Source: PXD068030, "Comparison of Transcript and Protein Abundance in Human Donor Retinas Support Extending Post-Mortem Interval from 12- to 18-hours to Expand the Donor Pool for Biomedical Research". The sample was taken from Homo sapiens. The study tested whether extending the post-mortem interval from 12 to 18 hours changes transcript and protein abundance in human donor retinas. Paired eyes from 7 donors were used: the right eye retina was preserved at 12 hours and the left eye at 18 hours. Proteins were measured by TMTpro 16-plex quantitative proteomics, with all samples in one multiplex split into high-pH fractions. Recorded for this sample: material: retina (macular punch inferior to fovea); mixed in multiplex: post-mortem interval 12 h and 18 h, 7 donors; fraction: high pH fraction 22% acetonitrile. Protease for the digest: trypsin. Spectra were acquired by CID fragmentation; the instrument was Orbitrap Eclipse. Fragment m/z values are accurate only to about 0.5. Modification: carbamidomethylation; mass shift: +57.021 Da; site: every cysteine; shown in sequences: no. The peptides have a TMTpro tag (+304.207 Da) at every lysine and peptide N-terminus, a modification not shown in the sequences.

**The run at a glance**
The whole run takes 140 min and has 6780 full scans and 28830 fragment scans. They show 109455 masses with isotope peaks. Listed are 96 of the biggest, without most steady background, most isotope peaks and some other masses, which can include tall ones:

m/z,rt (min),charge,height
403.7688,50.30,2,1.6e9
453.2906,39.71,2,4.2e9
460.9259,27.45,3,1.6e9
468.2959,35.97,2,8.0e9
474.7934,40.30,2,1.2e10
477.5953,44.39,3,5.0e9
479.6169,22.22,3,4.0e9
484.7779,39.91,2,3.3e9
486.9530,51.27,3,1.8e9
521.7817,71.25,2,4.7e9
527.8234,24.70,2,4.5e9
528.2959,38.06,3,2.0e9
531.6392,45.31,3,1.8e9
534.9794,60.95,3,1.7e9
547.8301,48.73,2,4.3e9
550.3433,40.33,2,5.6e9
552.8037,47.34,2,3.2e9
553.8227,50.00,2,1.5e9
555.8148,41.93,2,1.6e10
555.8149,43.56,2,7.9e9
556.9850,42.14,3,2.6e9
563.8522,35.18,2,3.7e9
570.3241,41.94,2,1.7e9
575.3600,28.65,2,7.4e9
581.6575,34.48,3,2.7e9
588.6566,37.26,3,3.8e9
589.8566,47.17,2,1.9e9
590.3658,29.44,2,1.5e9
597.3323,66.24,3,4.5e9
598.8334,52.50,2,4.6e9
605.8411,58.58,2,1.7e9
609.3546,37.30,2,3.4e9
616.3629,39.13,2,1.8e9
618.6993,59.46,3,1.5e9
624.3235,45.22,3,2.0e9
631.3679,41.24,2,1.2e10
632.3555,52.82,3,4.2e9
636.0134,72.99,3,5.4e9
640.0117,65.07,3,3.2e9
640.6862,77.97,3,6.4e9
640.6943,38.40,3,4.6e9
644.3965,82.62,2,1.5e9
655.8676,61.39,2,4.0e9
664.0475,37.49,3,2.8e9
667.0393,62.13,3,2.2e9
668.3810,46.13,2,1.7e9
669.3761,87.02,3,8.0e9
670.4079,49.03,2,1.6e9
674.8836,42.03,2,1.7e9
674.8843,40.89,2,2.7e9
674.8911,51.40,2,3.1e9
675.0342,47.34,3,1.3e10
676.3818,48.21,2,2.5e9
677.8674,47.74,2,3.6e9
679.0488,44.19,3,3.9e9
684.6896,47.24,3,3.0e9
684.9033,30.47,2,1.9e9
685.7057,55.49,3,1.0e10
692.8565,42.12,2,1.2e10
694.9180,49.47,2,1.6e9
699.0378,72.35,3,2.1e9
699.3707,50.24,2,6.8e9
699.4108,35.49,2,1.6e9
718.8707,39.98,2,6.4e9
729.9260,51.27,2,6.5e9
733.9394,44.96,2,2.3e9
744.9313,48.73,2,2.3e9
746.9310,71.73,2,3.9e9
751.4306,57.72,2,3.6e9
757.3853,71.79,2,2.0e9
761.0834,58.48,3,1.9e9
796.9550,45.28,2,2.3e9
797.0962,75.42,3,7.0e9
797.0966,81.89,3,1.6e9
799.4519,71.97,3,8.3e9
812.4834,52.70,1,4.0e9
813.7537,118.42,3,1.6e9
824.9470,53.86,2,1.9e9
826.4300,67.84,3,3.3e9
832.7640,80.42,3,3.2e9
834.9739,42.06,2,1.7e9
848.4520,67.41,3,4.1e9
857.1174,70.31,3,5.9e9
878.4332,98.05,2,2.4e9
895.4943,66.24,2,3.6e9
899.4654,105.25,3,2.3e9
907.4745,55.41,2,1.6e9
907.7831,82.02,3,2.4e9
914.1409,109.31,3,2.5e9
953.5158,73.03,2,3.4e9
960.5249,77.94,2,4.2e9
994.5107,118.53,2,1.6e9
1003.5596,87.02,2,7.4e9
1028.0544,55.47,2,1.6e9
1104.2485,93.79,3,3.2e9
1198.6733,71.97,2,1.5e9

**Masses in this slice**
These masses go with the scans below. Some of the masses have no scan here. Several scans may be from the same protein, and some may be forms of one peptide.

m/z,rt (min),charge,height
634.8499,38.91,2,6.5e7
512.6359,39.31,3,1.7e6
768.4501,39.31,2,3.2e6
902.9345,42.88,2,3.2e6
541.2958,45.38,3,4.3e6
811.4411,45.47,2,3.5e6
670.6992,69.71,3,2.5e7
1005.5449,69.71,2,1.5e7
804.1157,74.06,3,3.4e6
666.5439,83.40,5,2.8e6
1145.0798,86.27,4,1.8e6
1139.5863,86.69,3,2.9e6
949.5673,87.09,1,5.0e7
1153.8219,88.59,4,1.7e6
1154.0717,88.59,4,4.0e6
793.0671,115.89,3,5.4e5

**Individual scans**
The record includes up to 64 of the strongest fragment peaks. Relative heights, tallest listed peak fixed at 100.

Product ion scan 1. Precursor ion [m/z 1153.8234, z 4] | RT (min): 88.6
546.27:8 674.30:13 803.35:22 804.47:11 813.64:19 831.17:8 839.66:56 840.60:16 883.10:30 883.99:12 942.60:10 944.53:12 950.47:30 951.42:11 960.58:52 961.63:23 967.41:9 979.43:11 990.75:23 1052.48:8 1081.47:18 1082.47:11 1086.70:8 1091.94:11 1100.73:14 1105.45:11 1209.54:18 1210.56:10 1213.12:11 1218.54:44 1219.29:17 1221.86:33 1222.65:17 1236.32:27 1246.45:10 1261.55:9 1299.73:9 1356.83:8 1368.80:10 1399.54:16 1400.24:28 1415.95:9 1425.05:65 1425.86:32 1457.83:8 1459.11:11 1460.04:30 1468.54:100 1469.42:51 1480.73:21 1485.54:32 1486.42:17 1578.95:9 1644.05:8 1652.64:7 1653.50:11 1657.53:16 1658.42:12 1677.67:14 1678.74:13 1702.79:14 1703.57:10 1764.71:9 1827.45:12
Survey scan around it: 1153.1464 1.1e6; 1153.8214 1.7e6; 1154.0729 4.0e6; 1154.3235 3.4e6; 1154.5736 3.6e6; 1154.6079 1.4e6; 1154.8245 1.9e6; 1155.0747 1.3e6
Sequences that fit:
1. ILAETQPELGTWGDGKGEDELSPEEIQMFEQENQR, 90%
Identified fragments: b22^2+ = 1468.54, b21^2+ = 1425.05, y13^2+ = 839.66, b6 = 960.58, y29^3+ = 1218.54, y23^2+ = 1485.54, y14^2+ = 883.10, y7 = 950.47, y23^3+ = 990.75, b6 isotope = 961.63, y6 = 803.35, y9 = 1209.54, y8 = 1081.47, y26^2+ = 1657.53, y13 = 1677.67, b26^2+ = 1702.79, y13 isotope = 1678.74, y5 = 674.30, y6 isotope = 804.47, y7 isotope = 951.42, y26^3+ = 1105.45, y8 isotope = 1082.47, b6-18 = 942.60, b18^2+ = 1246.45, y9 isotope = 1210.56, b9 = 1299.73, b21-18^2+ = 1415.95, y14 = 1764.71, y17-18^2+ or y24^3+ = 1052.48, b11 = 1457.83, b10 = 1356.83, y4 = 546.27, b12 = 1644.05

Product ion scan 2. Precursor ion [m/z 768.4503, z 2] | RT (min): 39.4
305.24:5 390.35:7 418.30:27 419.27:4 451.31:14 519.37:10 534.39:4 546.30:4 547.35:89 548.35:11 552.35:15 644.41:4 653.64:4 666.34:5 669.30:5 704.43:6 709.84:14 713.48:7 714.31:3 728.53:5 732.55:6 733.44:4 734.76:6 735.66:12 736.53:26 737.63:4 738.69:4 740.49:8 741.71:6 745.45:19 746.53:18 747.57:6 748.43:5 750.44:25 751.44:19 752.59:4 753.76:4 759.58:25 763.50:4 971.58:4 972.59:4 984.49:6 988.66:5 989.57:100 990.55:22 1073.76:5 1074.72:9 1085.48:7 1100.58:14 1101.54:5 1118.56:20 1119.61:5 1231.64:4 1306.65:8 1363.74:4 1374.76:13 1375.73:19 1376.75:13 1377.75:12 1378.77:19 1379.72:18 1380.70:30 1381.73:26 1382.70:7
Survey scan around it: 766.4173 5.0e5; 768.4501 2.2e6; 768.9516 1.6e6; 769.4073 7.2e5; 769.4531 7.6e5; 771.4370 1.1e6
Sequences that fit:
1. LEPEPNTK, 99%
Identified fragments: y6 = 989.57, b2 = 547.35, b1 = 418.30, parent-18^2+ = 759.58, y6 isotope = 990.55, y7 = 1118.56, y4-18 or a4 = 745.45, y2 = 552.35, y7-18 = 1100.58, y1 = 451.31, b2 isotope = 548.35, a2 = 519.37, a1 = 390.35, b7 = 1085.48, b6 = 984.49, y3 = 666.34, y7 isotope = 1119.61, y6-18 = 971.58, y4 = 763.50, y2-18 = 534.39, b3 = 644.41, b1 isotope = 419.27

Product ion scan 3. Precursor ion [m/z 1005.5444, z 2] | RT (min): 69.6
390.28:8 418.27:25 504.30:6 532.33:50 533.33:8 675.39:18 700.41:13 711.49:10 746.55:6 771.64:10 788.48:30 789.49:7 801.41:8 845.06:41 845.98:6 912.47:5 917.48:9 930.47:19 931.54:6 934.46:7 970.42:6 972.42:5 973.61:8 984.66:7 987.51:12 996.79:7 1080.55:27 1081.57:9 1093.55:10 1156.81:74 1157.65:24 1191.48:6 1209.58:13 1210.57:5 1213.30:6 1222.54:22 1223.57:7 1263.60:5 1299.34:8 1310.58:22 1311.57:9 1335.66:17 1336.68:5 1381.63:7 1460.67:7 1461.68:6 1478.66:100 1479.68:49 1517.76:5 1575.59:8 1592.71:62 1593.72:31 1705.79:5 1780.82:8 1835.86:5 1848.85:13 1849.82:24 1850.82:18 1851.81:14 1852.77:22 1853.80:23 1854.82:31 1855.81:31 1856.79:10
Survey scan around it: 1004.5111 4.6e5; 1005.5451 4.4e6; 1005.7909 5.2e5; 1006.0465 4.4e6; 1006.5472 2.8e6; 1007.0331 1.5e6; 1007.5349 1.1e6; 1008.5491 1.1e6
Sequences that fit:
1. LNPATEYEISLNSVR, 99%
Identified fragments: y13 = 1478.66, y14 = 1592.71, b2 = 532.33, y13 isotope = 1479.68, y14 isotope = 1593.72, y7 = 788.48, y9 = 1080.55, b1 = 418.27, y11 = 1310.58, b8 = 1222.54, b6 = 930.47, y6 = 675.39, b9 = 1335.66, y10 = 1209.58, b4 = 700.41, b7 = 1093.55, y8 = 917.48, y11 isotope = 1311.57, y9 isotope = 1081.57, b5 = 801.41, a1 = 390.28, b2 isotope = 533.33, b8 isotope = 1223.57, y12 = 1381.63, y7 isotope = 789.49, y13-18 = 1460.67, b6 isotope = 931.54, y10-18 = 1191.48, a2 = 504.30, y10 isotope = 1210.57, b6-18 = 912.47, b11-18 = 1517.76, b14 = 1835.86, b9 isotope = 1336.68

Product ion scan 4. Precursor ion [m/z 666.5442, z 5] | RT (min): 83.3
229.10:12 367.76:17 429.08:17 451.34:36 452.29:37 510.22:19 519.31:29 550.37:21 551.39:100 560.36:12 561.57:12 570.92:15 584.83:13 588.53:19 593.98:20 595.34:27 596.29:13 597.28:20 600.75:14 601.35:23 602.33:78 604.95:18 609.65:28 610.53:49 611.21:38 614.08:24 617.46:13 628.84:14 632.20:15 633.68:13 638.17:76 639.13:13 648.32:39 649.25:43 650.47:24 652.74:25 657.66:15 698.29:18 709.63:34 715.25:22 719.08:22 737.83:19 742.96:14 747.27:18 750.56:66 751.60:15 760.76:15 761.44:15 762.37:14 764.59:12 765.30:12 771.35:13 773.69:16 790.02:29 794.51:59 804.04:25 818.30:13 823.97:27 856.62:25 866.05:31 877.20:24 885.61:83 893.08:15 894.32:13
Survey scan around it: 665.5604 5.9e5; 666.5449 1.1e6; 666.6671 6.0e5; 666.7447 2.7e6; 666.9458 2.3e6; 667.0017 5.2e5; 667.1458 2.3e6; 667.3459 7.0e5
Sequences that fit:
1. NETLDATHLAEFHQIEGVVADHGLTLGH, 99%
Identified fragments: b14^3+ = 638.17, b11^2+ = 750.56, y22^3+ = 794.51, b3 = 649.25, y14^2+ = 709.63, b21^3+ = 866.05, b12^2+ = 823.97, y6 = 597.28, b8^2+ = 593.98, y15^2+ = 773.69

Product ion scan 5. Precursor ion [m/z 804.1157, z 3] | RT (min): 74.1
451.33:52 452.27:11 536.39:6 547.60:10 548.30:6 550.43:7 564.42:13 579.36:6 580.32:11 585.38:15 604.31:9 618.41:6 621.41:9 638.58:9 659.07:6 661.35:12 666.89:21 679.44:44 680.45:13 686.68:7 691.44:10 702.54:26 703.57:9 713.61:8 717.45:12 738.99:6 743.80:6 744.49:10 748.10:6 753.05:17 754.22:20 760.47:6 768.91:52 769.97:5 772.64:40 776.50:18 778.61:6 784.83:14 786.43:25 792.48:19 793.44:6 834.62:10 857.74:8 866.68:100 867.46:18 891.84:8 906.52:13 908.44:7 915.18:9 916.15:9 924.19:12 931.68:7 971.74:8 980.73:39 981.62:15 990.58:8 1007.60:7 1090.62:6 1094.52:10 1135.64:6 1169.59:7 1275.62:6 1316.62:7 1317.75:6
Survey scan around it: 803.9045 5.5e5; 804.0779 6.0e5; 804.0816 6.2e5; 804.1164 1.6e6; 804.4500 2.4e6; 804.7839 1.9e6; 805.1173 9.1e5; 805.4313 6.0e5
Sequences that fit:
1. ELVENSLDAGATNIDLK, 99%
Identified fragments: b14^2+ = 866.68, y1 = 451.33, y3 = 679.44, b16^2+ = 980.73, b11^2+ = 702.54, b10^2+ = 666.89, y4 = 792.48, b12^2+ = 753.05, y2 = 564.42, y3 isotope = 680.45, y5 = 906.52, b15^2+ or y15-17^2+ = 924.19, y10^2+ or y3-18 = 661.35, y1 isotope = 452.27, y9^2+ = 604.31, b15-18^2+ = 915.18, b9^2+ = 638.58, y6-17 = 990.58, b16-18^2+ = 971.74, y6 = 1007.60, a3 = 618.41, b9 = 1275.62, y4 isotope = 793.44, y8 = 1135.64

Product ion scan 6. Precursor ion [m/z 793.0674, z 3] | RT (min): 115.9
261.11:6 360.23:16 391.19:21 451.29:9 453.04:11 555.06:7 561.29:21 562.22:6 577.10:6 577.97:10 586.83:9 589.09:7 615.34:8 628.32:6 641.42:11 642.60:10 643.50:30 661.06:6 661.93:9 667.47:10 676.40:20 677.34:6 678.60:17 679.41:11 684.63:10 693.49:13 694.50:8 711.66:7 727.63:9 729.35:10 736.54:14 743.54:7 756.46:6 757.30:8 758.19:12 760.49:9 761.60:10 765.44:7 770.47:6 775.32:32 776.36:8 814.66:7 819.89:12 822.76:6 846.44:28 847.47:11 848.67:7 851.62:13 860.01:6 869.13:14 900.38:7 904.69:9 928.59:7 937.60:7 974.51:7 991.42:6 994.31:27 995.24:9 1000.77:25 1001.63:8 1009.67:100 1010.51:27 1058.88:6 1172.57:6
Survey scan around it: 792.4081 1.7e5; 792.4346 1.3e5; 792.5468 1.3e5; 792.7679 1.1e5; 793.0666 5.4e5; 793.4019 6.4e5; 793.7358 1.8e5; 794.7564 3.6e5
Sequences that fit: unassigned

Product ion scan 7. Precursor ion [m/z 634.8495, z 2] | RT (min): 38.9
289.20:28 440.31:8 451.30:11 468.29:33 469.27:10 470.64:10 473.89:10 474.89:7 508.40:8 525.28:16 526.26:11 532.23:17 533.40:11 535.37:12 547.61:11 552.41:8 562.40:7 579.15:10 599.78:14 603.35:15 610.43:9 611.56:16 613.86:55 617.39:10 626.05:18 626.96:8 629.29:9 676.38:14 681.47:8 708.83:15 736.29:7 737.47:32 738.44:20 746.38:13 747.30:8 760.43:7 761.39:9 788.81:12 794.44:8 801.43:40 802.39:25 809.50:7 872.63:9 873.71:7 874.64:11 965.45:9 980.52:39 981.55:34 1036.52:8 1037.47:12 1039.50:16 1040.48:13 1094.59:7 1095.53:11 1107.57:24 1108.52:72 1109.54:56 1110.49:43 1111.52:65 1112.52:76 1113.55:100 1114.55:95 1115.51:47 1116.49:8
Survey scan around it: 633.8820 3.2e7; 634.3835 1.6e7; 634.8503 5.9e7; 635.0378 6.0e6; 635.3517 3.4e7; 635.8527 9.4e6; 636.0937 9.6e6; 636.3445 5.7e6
Sequences that fit:
1. YGLVGGEGGR, 99%
Identified fragments: y9 = 801.43, b7 = 980.52, b1 = 468.29, b4 = 737.47, y3 = 289.20, y9 isotope = 802.39, parent-18^2+ = 626.05, y6 = 532.23, b2 = 525.28, b8 = 1037.47, b1 isotope = 469.27, a3 = 610.43, b5 = 794.44, a1 = 440.31, b9 = 1094.59

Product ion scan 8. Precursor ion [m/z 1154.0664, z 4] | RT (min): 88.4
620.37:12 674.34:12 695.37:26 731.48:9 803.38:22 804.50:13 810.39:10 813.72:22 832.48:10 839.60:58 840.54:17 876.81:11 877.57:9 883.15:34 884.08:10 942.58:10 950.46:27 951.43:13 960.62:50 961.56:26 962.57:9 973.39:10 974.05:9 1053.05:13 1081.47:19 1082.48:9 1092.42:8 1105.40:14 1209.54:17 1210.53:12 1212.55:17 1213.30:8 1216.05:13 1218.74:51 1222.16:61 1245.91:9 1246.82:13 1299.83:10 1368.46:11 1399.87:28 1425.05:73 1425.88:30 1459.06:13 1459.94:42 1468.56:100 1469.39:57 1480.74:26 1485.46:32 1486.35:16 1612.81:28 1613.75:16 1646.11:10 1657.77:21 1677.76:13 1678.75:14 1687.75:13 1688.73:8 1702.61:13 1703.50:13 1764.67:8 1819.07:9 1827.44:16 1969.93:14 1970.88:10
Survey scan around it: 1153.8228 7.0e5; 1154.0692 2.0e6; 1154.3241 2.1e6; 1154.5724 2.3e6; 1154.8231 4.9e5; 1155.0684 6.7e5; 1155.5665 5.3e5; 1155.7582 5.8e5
Sequences that fit:
1. ILAETQPELGTWGDGKGEDELSPEEIQ[Deamidated]MFEQENQR, 30%
2. ILAETQPELGTWGDGKGEDELSPEEIQMFEQEN[Deamidated]QR, 5%
3. none of these, 65%
The doubt is over which residue is modified.
Identified fragments, assuming the first: b22^2+ = 1468.56, b21^2+ = 1425.05, y29^3+ = 1218.74, b6 = 960.62, y23^2+ = 1485.46, y21^2+ = 1399.87, y7 = 950.46, b6 isotope = 961.56, y6 = 803.38, y26^2+ = 1657.77, y8 = 1081.47, y29^2+ = 1827.44, y24^3+ or y17-18^2+ = 1053.05, b26^2+ = 1702.61, y7 isotope = 951.43, y6 isotope = 804.50, y5 = 674.34, b20^2+ = 1368.46, b6-18 = 942.58, b25^2+ = 1646.11, b9 = 1299.83, b5 = 832.48, y8 isotope = 1082.48, b4 = 731.48

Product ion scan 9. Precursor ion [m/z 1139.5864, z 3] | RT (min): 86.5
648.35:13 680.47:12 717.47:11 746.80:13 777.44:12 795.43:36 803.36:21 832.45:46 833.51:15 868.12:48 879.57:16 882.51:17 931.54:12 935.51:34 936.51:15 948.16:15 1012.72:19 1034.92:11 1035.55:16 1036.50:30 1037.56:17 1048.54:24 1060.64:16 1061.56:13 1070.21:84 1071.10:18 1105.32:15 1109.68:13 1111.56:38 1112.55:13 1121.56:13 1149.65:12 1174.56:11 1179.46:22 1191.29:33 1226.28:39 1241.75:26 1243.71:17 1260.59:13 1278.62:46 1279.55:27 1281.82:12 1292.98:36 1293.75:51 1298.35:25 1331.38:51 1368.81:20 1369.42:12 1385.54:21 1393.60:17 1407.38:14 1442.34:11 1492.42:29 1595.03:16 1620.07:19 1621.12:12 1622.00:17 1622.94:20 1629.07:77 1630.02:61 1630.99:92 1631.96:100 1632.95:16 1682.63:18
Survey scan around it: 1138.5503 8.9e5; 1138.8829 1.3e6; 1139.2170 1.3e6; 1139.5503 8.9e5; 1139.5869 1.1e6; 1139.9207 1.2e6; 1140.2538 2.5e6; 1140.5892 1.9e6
Sequences that fit:
1. EGLLDVEKLECEDELTGTEISCLR, 99%
Identified fragments: b13^2+ = 1070.21, b10^2+ = 868.12, b5 = 832.45, y11 = 1278.62, y19^2+ = 1292.98, y8 = 935.51, b15^2+ = 1191.29, y9 = 1036.50, y23^2+ = 1492.42, y11 isotope = 1279.55, b16^2+ = 1241.75, b19^2+ = 1385.54, b12^2+ = 1012.72, y14 = 1682.63, y12 = 1393.60, y9 isotope = 1037.56, y18^2+ = 1243.71, b23^2+ = 1622.00, b7 = 1060.64, y8 isotope = 936.51, b5 isotope = 833.51, b11^2+ = 948.16, y21^2+ = 1407.38, y11-18 = 1260.59, b7 isotope = 1061.56, y5 = 648.35, y6 = 777.44, b6 = 931.54, y10 = 1149.65, b4 = 717.47

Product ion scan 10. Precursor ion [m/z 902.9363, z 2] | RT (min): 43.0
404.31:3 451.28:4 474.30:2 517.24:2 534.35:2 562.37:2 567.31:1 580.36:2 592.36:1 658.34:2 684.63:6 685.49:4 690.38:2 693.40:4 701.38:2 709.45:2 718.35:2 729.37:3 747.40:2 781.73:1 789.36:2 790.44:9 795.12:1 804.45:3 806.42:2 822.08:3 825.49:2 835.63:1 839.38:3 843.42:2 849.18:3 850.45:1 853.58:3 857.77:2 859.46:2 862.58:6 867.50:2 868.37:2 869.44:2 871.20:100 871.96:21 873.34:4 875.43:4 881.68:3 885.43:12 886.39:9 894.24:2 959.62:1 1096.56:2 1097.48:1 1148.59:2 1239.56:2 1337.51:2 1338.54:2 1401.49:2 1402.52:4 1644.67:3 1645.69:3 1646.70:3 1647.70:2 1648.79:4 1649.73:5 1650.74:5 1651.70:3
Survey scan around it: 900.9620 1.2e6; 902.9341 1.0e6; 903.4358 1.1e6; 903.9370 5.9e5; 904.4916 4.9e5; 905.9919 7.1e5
Sequences that fit:
1. VASQYGWSGNM[Oxidation]ER, 40%
2. none of these, 60%
Identified fragments: y3 = 451.28, b1 = 404.31, b5 = 853.58, y12^2+ = 701.38, y12 = 1401.49, parent-18^2+ = 894.24

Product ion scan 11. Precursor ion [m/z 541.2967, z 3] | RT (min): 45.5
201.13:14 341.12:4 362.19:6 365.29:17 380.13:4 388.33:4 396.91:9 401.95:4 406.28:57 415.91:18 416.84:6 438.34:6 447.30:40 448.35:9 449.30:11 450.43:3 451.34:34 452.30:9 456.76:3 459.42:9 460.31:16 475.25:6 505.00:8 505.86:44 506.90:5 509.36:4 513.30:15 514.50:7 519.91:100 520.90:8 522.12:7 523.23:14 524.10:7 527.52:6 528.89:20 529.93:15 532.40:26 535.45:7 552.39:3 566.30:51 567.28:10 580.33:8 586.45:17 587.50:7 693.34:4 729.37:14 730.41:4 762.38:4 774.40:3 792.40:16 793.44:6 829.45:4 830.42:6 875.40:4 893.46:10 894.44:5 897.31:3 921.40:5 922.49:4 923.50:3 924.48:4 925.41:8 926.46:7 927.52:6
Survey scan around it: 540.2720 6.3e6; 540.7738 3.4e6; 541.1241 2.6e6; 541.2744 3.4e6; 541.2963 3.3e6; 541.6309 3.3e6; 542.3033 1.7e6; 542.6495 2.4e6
Sequences that fit:
1. VCEVTYDK, 99%
Identified fragments: b6-18^2+ = 519.91, y2 = 566.30, b5^2+ = 447.30, y1 = 451.34, b6^2+ = 528.89, y4^2+ = 415.91, y3^2+ = 365.29, b7^2+ = 586.45, b4 = 792.40, y3 = 729.37, y2 isotope = 567.28, b5 = 893.46, y1 isotope = 452.30, b4^2+ = 396.91, b4 isotope = 793.44, y4 = 830.42, b5 isotope = 894.44, b3 = 693.34, y3 isotope = 730.41, b5-18 = 875.40, b4-18 = 774.40

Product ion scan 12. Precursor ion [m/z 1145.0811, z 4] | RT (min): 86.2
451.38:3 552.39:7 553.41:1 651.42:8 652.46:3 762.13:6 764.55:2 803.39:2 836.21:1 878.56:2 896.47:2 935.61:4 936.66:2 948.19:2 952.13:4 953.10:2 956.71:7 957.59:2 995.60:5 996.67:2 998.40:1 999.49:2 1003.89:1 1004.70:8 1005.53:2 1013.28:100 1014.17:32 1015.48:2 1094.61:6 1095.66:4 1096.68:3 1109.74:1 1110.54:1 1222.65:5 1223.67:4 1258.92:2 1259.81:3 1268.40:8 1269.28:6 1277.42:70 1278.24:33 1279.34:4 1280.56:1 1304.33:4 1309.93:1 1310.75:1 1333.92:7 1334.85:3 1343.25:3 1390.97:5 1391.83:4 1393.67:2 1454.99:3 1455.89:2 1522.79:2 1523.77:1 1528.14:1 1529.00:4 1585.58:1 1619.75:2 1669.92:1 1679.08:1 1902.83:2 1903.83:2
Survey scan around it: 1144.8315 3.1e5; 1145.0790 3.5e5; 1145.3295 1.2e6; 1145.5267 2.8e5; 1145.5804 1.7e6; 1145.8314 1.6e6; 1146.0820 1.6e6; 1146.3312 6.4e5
Sequences that fit:
1. NTFTQVVQGNEFQNIPGEQVTEEQFTDEQGNIVTK, 99%
Identified fragments: b15^2+ = 1013.28, y20^2+ = 1277.42, y3 = 651.42, y2 = 552.39, y21^2+ = 1333.92, b7 = 1094.61, b6 = 995.60, b8 = 1222.65, y22^2+ = 1390.97, y6 = 935.61, b7 isotope = 1095.66, b8 isotope = 1223.67, y23^2+ = 1454.99, y3 isotope = 652.46, y1 = 451.38, y6 isotope = 936.66, b6 isotope = 996.67, b5 = 896.47, b11 = 1522.79, y4 = 764.55, y2 isotope = 553.41, b11 isotope = 1523.77

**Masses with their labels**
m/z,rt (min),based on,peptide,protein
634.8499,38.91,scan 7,YGLVGGEGGR,TNR
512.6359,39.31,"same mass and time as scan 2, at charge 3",LEPEPNTK,STX18
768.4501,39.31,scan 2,LEPEPNTK,STX18
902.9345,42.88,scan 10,VASQYGWSGNM[Oxidation]ER (only a guess),"HSP90B1 (or a close relative), if the peptide is right"
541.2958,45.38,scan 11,VCEVTYDK,PTP4A3
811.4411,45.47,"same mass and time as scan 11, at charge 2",VCEVTYDK,PTP4A3
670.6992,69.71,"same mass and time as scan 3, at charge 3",LNPATEYEISLNSVR,TNR
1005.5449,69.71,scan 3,LNPATEYEISLNSVR,TNR
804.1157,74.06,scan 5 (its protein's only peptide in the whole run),ELVENSLDAGATNIDLK,PMS2 (or a close relative) (rests on one peptide)
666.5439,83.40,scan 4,NETLDATHLAEFHQIEGVVADHGLTLGH,FARSA
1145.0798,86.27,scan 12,NTFTQVVQGNEFQNIPGEQVTEEQFTDEQGNIVTK,ANK1
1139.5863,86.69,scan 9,EGLLDVEKLECEDELTGTEISCLR,GUCY1B1
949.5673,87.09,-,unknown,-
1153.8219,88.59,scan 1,ILAETQPELGTWGDGKGEDELSPEEIQMFEQENQR,STX18
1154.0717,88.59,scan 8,ILAETQPELGTWGDGKGEDELSPEEIQ[Deamidated]MFEQENQR (only a guess),"STX18, if the peptide is right"
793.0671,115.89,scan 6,unknown,-

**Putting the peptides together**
- Scans 1 and 2: 2 peptides of Syntaxin-18 (STX18, Q9P2W9). These scans cover residues 169-176 and 207-241 of its 335 residues. Scan 8 may belong here too.
- Scans 3 and 7: 2 peptides of Tenascin-R (TNR, Q92752). These scans cover residues 538-547 and 923-937 of its 1358 residues.